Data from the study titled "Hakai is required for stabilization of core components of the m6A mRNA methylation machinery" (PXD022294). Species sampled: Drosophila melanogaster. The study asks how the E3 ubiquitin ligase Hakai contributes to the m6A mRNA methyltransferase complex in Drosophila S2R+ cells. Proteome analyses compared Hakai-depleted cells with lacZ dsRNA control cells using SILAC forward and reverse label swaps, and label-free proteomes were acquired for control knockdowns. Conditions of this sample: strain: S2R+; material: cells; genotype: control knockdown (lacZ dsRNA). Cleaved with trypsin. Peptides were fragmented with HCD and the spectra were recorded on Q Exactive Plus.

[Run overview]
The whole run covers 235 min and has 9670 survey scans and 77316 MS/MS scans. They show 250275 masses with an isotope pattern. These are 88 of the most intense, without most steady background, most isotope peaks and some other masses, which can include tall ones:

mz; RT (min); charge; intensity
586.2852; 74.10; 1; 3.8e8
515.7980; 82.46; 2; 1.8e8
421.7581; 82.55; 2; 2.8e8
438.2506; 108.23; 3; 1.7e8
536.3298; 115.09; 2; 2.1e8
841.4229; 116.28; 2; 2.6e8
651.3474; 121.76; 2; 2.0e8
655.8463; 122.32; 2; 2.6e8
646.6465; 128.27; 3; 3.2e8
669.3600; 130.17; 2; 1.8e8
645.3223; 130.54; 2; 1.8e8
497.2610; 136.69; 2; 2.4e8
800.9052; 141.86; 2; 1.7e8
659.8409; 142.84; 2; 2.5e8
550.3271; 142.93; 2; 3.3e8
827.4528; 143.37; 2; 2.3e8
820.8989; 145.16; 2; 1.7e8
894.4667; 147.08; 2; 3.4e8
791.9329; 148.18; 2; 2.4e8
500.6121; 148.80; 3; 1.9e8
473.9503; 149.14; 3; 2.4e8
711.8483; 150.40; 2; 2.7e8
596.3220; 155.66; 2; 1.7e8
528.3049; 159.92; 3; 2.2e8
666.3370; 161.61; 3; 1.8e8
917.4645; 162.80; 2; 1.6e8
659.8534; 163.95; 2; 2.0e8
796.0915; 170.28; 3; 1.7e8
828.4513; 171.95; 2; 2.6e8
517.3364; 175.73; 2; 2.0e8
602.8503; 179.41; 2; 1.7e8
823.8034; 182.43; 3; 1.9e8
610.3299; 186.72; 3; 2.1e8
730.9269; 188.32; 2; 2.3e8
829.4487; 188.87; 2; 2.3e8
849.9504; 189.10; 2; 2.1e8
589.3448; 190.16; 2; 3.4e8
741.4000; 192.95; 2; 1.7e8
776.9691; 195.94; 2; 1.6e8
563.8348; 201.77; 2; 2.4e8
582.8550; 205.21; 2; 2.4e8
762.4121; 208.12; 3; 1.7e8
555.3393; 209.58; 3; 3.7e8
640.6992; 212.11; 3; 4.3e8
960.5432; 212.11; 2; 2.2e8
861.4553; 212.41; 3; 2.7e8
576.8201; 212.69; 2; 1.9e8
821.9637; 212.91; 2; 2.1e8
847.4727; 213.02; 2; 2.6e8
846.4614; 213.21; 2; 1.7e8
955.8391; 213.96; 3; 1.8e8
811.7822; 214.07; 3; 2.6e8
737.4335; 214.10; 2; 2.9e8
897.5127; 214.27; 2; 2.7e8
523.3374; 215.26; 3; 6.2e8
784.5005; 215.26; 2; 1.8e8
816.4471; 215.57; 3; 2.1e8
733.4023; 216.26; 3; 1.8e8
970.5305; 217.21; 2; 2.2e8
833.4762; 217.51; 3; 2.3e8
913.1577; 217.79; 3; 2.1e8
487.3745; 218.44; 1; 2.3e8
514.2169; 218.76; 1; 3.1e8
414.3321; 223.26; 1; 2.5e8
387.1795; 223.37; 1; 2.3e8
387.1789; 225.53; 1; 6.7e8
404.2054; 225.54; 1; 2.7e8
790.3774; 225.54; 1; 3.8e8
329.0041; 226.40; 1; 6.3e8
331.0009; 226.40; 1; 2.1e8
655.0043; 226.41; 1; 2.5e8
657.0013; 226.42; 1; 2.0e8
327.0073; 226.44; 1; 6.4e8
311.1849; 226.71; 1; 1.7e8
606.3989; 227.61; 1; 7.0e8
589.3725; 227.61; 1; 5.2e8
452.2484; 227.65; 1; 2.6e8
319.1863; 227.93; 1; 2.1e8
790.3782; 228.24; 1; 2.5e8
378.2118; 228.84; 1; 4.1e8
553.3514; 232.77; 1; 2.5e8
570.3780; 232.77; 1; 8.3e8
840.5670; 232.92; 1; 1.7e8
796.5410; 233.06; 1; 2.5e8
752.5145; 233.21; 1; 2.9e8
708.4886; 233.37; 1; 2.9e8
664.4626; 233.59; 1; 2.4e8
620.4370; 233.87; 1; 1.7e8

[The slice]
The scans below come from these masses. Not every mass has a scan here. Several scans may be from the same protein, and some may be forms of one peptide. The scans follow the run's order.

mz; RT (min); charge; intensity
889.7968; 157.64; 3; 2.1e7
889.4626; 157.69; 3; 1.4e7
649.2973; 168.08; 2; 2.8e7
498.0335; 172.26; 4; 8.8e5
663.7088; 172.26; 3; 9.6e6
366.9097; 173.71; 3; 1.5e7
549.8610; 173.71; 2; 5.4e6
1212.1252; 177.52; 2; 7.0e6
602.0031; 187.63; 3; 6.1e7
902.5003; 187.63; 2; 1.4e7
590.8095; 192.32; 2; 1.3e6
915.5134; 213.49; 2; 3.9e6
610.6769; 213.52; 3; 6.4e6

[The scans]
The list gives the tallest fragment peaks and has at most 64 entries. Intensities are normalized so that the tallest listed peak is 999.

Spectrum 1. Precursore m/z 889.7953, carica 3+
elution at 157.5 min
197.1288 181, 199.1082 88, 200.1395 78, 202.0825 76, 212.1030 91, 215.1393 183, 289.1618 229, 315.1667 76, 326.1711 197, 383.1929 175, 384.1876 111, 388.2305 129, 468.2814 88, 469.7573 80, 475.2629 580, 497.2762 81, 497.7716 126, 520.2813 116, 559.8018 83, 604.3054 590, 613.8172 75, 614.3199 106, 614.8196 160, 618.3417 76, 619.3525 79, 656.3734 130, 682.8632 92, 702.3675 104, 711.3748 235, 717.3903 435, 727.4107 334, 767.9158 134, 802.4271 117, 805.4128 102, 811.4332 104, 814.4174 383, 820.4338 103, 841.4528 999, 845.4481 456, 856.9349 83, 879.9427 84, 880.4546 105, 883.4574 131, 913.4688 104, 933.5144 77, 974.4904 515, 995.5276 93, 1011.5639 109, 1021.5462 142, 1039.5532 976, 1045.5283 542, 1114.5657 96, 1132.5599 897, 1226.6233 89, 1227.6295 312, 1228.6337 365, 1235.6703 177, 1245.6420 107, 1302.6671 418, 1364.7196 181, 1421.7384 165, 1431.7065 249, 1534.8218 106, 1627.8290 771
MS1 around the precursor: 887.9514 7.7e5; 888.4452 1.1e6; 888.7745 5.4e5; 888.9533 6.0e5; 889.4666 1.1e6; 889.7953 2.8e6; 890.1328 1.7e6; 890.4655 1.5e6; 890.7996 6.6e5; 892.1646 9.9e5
Putative peptide: SREGLLANPTPVEGLSAEQIESVNR with an M+1 precursor - almost certain, 99%
From: Dynein heavy chain, cytoplasmic (Dhc64C, P37276)
Peaks accounted for: 197.1288 = internal-PV, 199.1082 = internal-PT, 212.1030 = internal-NP, 289.1618 = y2, 326.1711 = internal-PVE, 383.1929 = internal-PVEG, 384.1876 = internal-ANPT, 388.2305 = y3, 469.7573 = b9(2+), 475.2629 = y4, 520.2813 = b10(2+), 559.8018 = b11-H2O(2+), 604.3054 = y5, 614.3199 = y11-H2O(2+), 614.8196 = y11-H2O(2+) 13C, 618.3417 = b12(2+), 656.3734 = b6, 682.8632 = b13(2+), 702.3675 = b14-H2O(2+), 711.3748 = b14(2+), 717.3903 = y6, 727.4107 = b7, 767.9158 = b15(2+), 802.4271 = b16-H2O(2+), 805.4128 = y15-H2O(2+), 811.4332 = b16(2+), 814.4174 = y15(2+), 841.4528 = b8, 845.4481 = y7, 883.4574 = parent-H2O(3+), 913.4688 = y17(2+), 974.4904 = y8, 1011.5639 = a10, 1021.5462 = b10-H2O, 1039.5532 = b10, 1045.5283 = y9, 1132.5599 = y10, 1227.6295 = y11-H2O, 1228.6337 = y11-H2O 13C, 1235.6703 = b12, 1245.6420 = y11, 1302.6671 = y12, 1364.7196 = b13, 1421.7384 = b14, 1431.7065 = y13, 1534.8218 = b15, 1627.8290 = y15

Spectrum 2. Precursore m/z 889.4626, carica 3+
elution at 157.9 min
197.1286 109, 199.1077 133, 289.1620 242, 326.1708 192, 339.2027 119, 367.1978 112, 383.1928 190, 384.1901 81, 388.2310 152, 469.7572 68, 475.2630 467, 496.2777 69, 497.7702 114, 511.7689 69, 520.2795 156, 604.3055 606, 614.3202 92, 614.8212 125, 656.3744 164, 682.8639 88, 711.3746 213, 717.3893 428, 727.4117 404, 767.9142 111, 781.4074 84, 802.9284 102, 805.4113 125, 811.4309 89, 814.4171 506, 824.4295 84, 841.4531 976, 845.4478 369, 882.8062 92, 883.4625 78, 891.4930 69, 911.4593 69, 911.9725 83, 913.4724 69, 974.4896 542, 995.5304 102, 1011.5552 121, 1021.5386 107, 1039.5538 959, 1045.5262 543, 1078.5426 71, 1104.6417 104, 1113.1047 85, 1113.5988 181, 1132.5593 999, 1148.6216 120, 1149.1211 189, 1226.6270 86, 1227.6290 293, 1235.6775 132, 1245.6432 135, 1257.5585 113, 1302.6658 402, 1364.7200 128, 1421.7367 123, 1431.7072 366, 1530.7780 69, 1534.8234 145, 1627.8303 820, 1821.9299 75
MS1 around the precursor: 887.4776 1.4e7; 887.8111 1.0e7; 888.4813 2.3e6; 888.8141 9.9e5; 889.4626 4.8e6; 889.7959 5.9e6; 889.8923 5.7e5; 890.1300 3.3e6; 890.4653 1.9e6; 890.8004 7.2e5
Putative peptide: SREGLLANPTPVEGLSAEQIESVNR - almost certain, 99%
From: Dynein heavy chain, cytoplasmic (Dhc64C, P37276)
Peaks accounted for: 197.1286 = internal-PV, 199.1077 = internal-PT, 289.1620 = y2, 326.1708 = internal-PVE, 383.1928 = internal-PVEG, 384.1901 = internal-ANPT, 388.2310 = y3, 469.7572 = b9(2+), 475.2630 = y4, 496.2777 = internal-PVEGL, 511.7689 = b10-NH3(2+), 520.2795 = b10(2+), 604.3055 = y5, 614.3202 = y11-H2O(2+), 614.8212 = y11-H2O(2+) 13C, 656.3744 = b6, 682.8639 = b13(2+), 711.3746 = b14(2+), 717.3893 = y6, 727.4117 = b7, 767.9142 = b15(2+), 805.4113 = y15-H2O(2+), 811.4309 = b16(2+), 814.4171 = y15(2+), 824.4295 = b8-NH3, 841.4531 = b8, 845.4478 = y7, 883.4625 = parent-H2O(3+), 913.4724 = y17(2+), 974.4896 = y8, 1011.5552 = a10, 1021.5386 = b10-H2O, 1039.5538 = b10, 1045.5262 = y9, 1132.5593 = y10, 1227.6290 = y11-H2O, 1235.6775 = b12, 1245.6432 = y11, 1302.6658 = y12, 1364.7200 = b13, 1421.7367 = b14, 1431.7072 = y13, 1530.7780 = y14, 1534.8234 = b15, 1627.8303 = y15, 1821.9299 = b18

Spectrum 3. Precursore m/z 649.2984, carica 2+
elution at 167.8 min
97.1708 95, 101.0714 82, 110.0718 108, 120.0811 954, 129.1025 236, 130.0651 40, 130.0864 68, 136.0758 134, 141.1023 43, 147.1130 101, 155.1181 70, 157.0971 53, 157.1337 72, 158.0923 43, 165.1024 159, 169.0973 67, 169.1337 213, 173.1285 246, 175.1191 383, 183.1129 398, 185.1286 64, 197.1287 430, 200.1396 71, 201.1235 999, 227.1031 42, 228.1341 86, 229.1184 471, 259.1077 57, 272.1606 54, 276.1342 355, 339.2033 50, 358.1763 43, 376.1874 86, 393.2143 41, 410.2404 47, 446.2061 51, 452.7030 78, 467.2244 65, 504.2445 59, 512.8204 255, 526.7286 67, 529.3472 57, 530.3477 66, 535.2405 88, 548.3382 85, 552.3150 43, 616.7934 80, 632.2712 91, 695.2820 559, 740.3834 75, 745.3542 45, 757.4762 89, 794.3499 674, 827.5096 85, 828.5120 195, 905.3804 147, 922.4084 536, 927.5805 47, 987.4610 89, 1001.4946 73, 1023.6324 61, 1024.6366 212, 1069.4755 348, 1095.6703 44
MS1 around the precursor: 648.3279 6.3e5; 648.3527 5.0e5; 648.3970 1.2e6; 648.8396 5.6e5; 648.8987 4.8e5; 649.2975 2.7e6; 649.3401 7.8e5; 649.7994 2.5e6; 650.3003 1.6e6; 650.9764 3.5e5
Putative peptide: DLFQVC[Nethylmaleimide]YER - almost certain, 99%
From: Dynein heavy chain, cytoplasmic (Dhc64C, P37276)
Peaks accounted for: 101.0714 = imm Q, 120.0811 = imm F, 136.0758 = imm Y, 158.0923 = y1-NH3, 175.1191 = y1, 200.1396 = internal-QV-CO, 201.1235 = a2, 228.1341 = internal-QV, 229.1184 = b2, 276.1342 = internal-FQ, 358.1763 = b3-H2O, 376.1874 = b3, 452.7030 = y6-H2O(2+), 467.2244 = y3, 504.2445 = b4, 526.7286 = y7-NH3(2+), 535.2405 = y7(2+), 695.2820 = y4, 794.3499 = y5, 905.3804 = y6-NH3, 922.4084 = y6, 1069.4755 = y7
Another precursor seems to contribute: SIAPVANIVAIAR [z=2] - 272.1606 = b3, 529.3472 = y5, 827.5096 = y8, 1023.6324 = y10

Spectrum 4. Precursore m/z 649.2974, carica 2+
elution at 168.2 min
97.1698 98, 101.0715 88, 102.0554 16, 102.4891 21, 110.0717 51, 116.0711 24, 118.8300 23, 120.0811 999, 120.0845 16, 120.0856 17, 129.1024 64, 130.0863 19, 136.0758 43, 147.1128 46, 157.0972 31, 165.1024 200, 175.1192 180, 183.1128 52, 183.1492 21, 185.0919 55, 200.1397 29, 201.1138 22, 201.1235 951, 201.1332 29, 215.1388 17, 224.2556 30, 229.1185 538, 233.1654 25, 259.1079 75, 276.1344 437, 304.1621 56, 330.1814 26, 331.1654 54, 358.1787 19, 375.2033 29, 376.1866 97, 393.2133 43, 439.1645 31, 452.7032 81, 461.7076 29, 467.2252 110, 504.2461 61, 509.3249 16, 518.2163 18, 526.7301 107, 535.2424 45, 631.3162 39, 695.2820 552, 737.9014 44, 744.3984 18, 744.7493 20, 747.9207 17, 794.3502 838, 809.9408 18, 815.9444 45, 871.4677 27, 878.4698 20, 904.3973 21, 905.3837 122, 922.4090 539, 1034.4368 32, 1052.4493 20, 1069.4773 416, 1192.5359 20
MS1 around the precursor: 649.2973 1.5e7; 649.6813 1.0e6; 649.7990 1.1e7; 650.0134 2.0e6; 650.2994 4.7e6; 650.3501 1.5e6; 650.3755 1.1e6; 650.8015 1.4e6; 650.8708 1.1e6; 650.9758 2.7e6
Same precursor as scan 3 and at about the same time. Recurring here: scan 3's b4, y1, y3, y4, y5, y6, y7 and y7(2+).
Putative peptide: DLFQVC[Nethylmaleimide]YER - almost certain, 99%
From: Dynein heavy chain, cytoplasmic (Dhc64C, P37276)
Peaks accounted for: 101.0715 = imm Q, 102.0554 = imm E, 120.0811 = imm F, 136.0758 = imm Y, 175.1192 = y1, 201.1235 = a2, 229.1185 = b2, 276.1344 = internal-FQ, 304.1621 = y2, 358.1787 = b3-H2O, 375.2033 = internal-FQV, 376.1866 = b3, 452.7032 = y6-H2O(2+), 461.7076 = y6(2+), 467.2252 = y3, 504.2461 = b4, 526.7301 = y7-NH3(2+), 535.2424 = y7(2+), 695.2820 = y4, 794.3502 = y5, 904.3973 = y6-H2O, 905.3837 = y6-NH3, 922.4090 = y6, 1052.4493 = y7-NH3, 1069.4773 = y7

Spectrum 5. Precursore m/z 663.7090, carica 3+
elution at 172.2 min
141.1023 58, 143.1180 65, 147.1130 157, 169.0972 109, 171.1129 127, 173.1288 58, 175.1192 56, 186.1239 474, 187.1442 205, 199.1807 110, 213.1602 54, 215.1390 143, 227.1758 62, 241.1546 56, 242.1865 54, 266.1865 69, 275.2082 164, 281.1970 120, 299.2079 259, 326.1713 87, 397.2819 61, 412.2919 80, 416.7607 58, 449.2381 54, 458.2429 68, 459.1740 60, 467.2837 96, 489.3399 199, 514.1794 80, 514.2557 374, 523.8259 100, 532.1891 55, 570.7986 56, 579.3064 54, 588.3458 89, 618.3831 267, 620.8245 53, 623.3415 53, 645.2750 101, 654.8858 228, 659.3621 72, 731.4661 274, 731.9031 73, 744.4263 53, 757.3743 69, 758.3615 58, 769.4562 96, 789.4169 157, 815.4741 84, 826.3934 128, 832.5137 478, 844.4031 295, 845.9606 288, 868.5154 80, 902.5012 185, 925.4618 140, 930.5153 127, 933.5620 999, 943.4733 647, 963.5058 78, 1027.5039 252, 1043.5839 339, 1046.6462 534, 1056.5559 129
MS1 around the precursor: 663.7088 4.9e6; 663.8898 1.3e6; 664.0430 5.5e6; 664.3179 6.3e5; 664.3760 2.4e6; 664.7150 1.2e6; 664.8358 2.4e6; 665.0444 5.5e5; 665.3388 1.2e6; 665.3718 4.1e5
Putative peptide: GKILDDDSVITTLETLKK - almost certain, 99%
From: Dynein heavy chain, cytoplasmic (Dhc64C, P37276)
Peaks accounted for: 141.1023 = b3-H2O(2+), 147.1130 = y1, 169.0972 = b2-NH3, 186.1239 = b2, 187.1442 = internal-IT-CO, 199.1807 = internal-IL-CO, 213.1602 = internal-VI, 215.1390 = internal-IT, 227.1758 = internal-IL, 242.1865 = internal-KI, 275.2082 = y2, 281.1970 = b3-H2O, 299.2079 = b3, 412.2919 = b4, 416.7607 = y7(2+), 459.1740 = internal-LDDD, 467.2837 = y8(2+), 489.3399 = y4, 523.8259 = y9(2+), 570.7986 = b11-NH3(2+), 579.3064 = b11(2+), 618.3831 = y5, 620.8245 = b12-H2O(2+), 731.4661 = y6, 731.9031 = y13(2+), 757.3743 = b7, 789.4169 = y14(2+), 826.3934 = b8-H2O, 832.5137 = y7, 844.4031 = b8, 845.9606 = y15(2+), 902.5012 = y16(2+), 925.4618 = b9-H2O, 933.5620 = y8, 943.4733 = b9, 1046.6462 = y9, 1056.5559 = b10

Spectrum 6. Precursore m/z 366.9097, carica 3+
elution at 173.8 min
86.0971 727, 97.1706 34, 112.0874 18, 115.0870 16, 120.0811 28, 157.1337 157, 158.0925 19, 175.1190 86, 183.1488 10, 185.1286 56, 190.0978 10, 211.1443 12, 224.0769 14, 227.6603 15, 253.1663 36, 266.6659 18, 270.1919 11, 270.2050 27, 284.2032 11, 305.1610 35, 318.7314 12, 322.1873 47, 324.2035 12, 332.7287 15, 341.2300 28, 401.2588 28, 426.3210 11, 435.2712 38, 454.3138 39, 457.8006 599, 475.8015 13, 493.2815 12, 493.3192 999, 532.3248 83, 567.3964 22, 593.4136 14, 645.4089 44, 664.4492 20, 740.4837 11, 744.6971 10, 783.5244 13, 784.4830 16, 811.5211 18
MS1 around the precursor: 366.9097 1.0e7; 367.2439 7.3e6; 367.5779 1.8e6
Putative peptide: LALRLPIFR - almost certain, 99%
From: Dynein heavy chain, cytoplasmic (Dhc64C, P37276)
Peaks accounted for: 86.0971 = imm L/I, 112.0874 = imm R-NH3, 120.0811 = imm F, 157.1337 = a2, 158.0925 = y1-NH3, 175.1190 = y1, 183.1488 = internal-LP-CO, 185.1286 = b2, 211.1443 = internal-LP, 227.6603 = b4(2+), 266.6659 = y4(2+), 270.1919 = internal-LR, 284.2032 = b5(2+), 305.1610 = y2-NH3, 322.1873 = y2, 332.7287 = b6(2+), 341.2300 = internal-ALR, 401.2588 = y6(2+), 426.3210 = a4, 435.2712 = y3, 454.3138 = b4, 457.8006 = y7(2+), 493.3192 = y8(2+), 532.3248 = y4, 567.3964 = b5, 645.4089 = y5, 664.4492 = b6, 784.4830 = y6-NH3

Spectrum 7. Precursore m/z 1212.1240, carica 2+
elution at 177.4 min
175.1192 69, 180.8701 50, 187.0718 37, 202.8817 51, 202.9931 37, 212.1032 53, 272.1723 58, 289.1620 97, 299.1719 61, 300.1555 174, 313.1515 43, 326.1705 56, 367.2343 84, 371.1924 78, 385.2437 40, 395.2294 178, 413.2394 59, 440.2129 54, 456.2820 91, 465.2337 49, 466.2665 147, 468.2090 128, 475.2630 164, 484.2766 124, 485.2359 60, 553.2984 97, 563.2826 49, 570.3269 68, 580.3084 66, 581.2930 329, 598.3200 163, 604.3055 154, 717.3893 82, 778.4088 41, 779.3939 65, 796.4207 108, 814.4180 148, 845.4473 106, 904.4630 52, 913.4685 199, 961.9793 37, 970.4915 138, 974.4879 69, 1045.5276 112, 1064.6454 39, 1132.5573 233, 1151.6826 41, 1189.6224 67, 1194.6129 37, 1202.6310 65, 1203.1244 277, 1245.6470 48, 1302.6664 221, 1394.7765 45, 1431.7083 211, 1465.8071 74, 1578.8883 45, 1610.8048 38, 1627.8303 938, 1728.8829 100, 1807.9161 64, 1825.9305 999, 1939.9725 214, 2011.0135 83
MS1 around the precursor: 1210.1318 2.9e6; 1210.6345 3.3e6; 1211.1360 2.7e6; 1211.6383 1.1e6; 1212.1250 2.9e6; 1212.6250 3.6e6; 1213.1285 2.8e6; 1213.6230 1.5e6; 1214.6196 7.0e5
Relative to scan 2, this peptide measures about 243.13 Da lighter. Recurring here: that scan's y9, y10, y11, y12, y13, y15, y15(2+) and y17(2+). Moved by the same mass: that scan's b6 to 413.2394 (b4 here), b7 to 484.2766 (b5 here), b8 to 598.3200 (b6 here), b10 to 796.4207 (b8 here).
Putative peptide: EGLLANPTPVEGLSAEQIESVNR - almost certain, 99%
From: Dynein heavy chain, cytoplasmic (Dhc64C, P37276)
Peaks accounted for: 175.1192 = y1, 187.0718 = b2, 212.1032 = internal-NP, 289.1620 = y2, 299.1719 = internal-LAN, 300.1555 = b3, 313.1515 = internal-NPT, 326.1705 = internal-PVE, 371.1924 = internal-EQI, 385.2437 = a4, 395.2294 = b4-H2O, 413.2394 = b4, 456.2820 = a5, 466.2665 = b5-H2O, 475.2630 = y4, 484.2766 = b5, 570.3269 = a6, 580.3084 = b6-H2O, 581.2930 = b6-NH3, 598.3200 = b6, 604.3055 = y5, 717.3893 = y6, 778.4088 = b8-H2O, 779.3939 = b8-NH3, 796.4207 = b8, 814.4180 = y15(2+), 845.4473 = y7, 904.4630 = y17-H2O(2+), 913.4685 = y17(2+), 961.9793 = y18-NH3(2+), 970.4915 = y18(2+), 974.4879 = y8, 1045.5276 = y9, 1132.5573 = y10, 1203.1244 = parent-H2O(2+), 1245.6470 = y11, 1302.6664 = y12, 1431.7083 = y13, 1610.8048 = y15-NH3, 1627.8303 = y15, 1728.8829 = y16, 1807.9161 = y17-H2O, 1825.9305 = y17, 1939.9725 = y18, 2011.0135 = y19

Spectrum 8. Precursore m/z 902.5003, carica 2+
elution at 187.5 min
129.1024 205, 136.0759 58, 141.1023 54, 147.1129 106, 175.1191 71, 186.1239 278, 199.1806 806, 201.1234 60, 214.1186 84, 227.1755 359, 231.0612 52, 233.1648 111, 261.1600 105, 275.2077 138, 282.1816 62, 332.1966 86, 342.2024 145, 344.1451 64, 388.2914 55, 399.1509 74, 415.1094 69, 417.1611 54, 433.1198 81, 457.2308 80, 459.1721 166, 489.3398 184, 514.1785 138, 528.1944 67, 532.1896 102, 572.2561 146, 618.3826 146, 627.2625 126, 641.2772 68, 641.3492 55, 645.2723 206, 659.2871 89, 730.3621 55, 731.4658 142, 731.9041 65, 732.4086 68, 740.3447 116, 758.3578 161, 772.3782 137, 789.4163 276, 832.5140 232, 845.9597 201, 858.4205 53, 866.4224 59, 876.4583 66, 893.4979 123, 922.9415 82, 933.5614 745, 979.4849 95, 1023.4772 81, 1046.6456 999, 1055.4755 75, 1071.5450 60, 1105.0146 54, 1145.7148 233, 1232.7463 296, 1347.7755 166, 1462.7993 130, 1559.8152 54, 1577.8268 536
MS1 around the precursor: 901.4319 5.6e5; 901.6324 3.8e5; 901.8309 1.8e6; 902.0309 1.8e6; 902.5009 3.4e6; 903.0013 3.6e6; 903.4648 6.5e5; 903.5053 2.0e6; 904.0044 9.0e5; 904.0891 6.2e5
Against scan 5, this peptide measures about 185.12 Da lighter. Shared peaks include scan 5's y5, y6, y7, y8, y9, y13(2+), y14(2+) and y15(2+). Shifted by that mass: that scan's b4 to 227.1755 (b2 here), b7 to 572.2561 (b5 here), b8 to 659.2871 (b6 here), b9 to 758.3578 (b7 here).
Putative peptide: ILDDDSVITTLETLKK - almost certain, 99%
From: Dynein heavy chain, cytoplasmic (Dhc64C, P37276)
Peaks accounted for: 129.1024 = y1-H2O, 147.1129 = y1, 199.1806 = a2, 227.1755 = b2, 231.0612 = internal-DD, 275.2077 = y2, 342.2024 = b3, 344.1451 = internal-LDD, 388.2914 = y3, 417.1611 = internal-DDSV, 433.1198 = internal-DDDS, 457.2308 = b4, 459.1721 = internal-LDDD, 489.3398 = y4, 572.2561 = b5, 618.3826 = y5, 641.2772 = b6-H2O, 659.2871 = b6, 730.3621 = a7, 731.4658 = y6, 731.9041 = y13(2+), 732.4086 = y13(2+) 13C, 740.3447 = b7-H2O, 758.3578 = b7, 789.4163 = y14(2+), 832.5140 = y7, 845.9597 = y15(2+), 893.4979 = parent-H2O(2+), 933.5614 = y8, 1046.6456 = y9, 1145.7148 = y10, 1232.7463 = y11, 1347.7755 = y12, 1462.7993 = y13, 1559.8152 = y14-H2O, 1577.8268 = y14

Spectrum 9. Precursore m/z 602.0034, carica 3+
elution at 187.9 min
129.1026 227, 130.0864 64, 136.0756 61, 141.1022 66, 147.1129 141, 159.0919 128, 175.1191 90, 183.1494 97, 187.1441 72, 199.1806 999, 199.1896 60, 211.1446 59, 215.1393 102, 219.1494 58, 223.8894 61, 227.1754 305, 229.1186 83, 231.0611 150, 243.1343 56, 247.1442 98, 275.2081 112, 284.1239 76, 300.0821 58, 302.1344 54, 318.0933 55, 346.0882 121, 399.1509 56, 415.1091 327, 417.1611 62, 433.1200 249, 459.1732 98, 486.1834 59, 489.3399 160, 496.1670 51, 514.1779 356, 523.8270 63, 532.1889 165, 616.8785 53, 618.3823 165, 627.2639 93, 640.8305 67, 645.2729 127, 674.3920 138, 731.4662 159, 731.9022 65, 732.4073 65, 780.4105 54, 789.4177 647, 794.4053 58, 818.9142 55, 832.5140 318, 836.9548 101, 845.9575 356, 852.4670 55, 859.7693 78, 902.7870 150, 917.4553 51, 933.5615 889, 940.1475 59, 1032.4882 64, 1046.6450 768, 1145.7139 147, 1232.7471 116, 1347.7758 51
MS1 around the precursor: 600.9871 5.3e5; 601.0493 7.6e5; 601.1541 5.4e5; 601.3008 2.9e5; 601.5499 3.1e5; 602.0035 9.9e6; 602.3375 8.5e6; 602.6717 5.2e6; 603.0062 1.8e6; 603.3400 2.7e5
The same neutral mass as scan 8, at another charge and at about the same time. Shared peaks include scan 8's y8, y9, y10, y11, y12, y13(2+), y14(2+) and y15(2+).
Putative peptide: ILDDDSVITTLETLKK - almost certain, 99%
From: Dynein heavy chain, cytoplasmic (Dhc64C, P37276)
Peaks accounted for: 129.1026 = y1-H2O, 130.0864 = y1-NH3, 147.1129 = y1, 187.1441 = internal-IT-CO, 199.1806 = a2, 215.1393 = internal-IT, 227.1754 = b2, 229.1186 = internal-LD, 231.0611 = internal-DD, 243.1343 = internal-LE, 275.2081 = y2, 284.1239 = internal-DSV-H2O, 300.0821 = internal-DDS-H2O, 302.1344 = internal-DSV, 318.0933 = internal-DDS, 346.0882 = internal-DDD, 417.1611 = internal-DDSV, 433.1200 = internal-DDDS, 459.1732 = internal-LDDD, 489.3399 = y4, 523.8270 = y9(2+), 616.8785 = y11(2+), 618.3823 = y5, 674.3920 = y12(2+), 731.4662 = y6, 731.9022 = y13(2+), 732.4073 = y13(2+) 13C, 780.4105 = y14-H2O(2+), 789.4177 = y14(2+), 832.5140 = y7, 836.9548 = y15-H2O(2+), 845.9575 = y15(2+), 933.5615 = y8, 1046.6450 = y9, 1145.7139 = y10, 1232.7471 = y11, 1347.7758 = y12

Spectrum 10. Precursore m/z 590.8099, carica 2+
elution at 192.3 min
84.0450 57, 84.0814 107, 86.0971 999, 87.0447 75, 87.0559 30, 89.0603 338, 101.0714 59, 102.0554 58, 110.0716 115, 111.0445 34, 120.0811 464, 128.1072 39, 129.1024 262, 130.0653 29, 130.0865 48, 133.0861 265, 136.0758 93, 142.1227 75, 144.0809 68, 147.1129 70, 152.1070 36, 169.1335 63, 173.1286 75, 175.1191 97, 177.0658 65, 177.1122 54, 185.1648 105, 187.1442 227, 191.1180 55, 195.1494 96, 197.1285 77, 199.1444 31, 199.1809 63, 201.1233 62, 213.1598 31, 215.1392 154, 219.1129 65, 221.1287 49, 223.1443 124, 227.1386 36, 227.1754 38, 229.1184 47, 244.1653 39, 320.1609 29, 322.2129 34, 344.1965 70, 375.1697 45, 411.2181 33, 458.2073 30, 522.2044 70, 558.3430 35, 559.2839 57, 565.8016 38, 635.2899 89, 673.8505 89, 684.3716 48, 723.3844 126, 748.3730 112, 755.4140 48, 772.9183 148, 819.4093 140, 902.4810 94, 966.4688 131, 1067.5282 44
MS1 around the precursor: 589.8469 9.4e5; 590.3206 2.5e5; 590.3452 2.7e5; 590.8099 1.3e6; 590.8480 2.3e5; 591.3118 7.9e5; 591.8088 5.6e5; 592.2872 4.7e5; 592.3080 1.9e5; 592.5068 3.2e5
Putative peptide: LTFALLM[Oxidation]C[Nethylmaleimide]K - almost certain, 99%
From: Dynein heavy chain, cytoplasmic (Dhc64C, P37276)
Peaks accounted for: 84.0814 = imm K-NH3, 86.0971 = imm L/I, 120.0811 = imm F, 129.1024 = y1-H2O, 130.0865 = y1-NH3, 147.1129 = y1, 187.1442 = a2, 191.1180 = internal-FA-CO, 197.1285 = b2-H2O, 199.1809 = internal-LL-CO, 215.1392 = b2, 219.1129 = internal-FA, 227.1754 = internal-LL, 320.1609 = internal-TFA, 344.1965 = b3-H2O, 375.1697 = y2, 458.2073 = y3-CH4SO, 522.2044 = y3, 635.2899 = y4, 684.3716 = y5-CH4SO, 748.3730 = y5, 755.4140 = y6-CH4SO, 819.4093 = y6, 902.4810 = y7-CH4SO, 1067.5282 = y8

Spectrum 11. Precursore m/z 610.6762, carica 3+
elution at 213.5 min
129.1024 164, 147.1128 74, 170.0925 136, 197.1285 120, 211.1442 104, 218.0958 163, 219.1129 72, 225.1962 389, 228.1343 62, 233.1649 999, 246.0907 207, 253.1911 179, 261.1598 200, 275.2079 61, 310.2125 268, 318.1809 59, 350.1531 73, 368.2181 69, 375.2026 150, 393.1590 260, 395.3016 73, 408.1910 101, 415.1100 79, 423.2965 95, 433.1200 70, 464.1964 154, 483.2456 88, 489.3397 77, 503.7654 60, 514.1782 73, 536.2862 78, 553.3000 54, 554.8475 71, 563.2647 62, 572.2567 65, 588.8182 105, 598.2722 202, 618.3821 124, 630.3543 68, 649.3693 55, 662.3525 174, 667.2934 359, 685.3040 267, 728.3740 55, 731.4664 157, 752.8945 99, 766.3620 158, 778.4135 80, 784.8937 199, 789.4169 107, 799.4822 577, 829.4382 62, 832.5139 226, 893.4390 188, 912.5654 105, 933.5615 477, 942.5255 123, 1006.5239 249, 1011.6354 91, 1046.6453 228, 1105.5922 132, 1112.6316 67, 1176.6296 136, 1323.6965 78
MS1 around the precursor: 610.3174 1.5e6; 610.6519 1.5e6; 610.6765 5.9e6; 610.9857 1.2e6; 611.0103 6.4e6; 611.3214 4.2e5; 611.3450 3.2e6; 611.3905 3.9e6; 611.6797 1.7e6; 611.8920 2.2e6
Compared with scan 9, the neutral mass is about 26.02 Da heavier. Shared peaks include scan 9's y2, y4, y5, y6, y7, y8, y9 and y14(2+). Moved by the same mass: that scan's b2 to 253.1911.
Putative peptide: [Delta:H(2)C(2)]-ILDDDSVITTLETLKK - highly likely, 90%
From: Dynein heavy chain, cytoplasmic (Dhc64C, P37276)
Peaks accounted for: 129.1024 = y1-H2O, 147.1128 = y1, 225.1962 = a2, 253.1911 = b2, 275.2079 = y2, 368.2181 = b3, 433.1200 = internal-DDDS, 483.2456 = b4, 489.3397 = y4, 598.2722 = b5, 618.3821 = y5, 667.2934 = b6-H2O, 685.3040 = b6, 731.4664 = y6, 766.3620 = b7-H2O, 789.4169 = y14(2+), 832.5139 = y7, 933.5615 = y8, 1046.6453 = y9

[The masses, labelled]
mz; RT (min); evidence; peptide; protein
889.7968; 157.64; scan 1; SREGLLANPTPVEGLSAEQIESVNR with an M+1 precursor; Dhc64C
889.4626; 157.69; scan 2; SREGLLANPTPVEGLSAEQIESVNR; Dhc64C
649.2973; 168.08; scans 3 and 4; DLFQVC[Nethylmaleimide]YER; Dhc64C
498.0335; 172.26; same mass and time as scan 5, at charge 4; GKILDDDSVITTLETLKK; Dhc64C
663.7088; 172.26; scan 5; GKILDDDSVITTLETLKK; Dhc64C
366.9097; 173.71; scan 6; LALRLPIFR; Dhc64C
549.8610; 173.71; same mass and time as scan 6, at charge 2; LALRLPIFR; Dhc64C
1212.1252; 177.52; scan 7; EGLLANPTPVEGLSAEQIESVNR; Dhc64C
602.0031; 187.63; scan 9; ILDDDSVITTLETLKK; Dhc64C
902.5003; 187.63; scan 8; ILDDDSVITTLETLKK; Dhc64C
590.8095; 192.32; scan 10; LTFALLM[Oxidation]C[Nethylmaleimide]K; Dhc64C
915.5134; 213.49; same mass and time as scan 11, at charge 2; [Delta:H(2)C(2)]-ILDDDSVITTLETLKK; Dhc64C
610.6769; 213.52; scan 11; [Delta:H(2)C(2)]-ILDDDSVITTLETLKK; Dhc64C

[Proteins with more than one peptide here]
- Scans 1, 2, 3, 4, 5, 6, 7, 8, 9, 10 and 11: 7 peptides of Dynein heavy chain, cytoplasmic (Dhc64C, P37276). These scans cover residues 3744-3761, 3848-3856, 3867-3875 and 3896-3929 of its 4639 residues.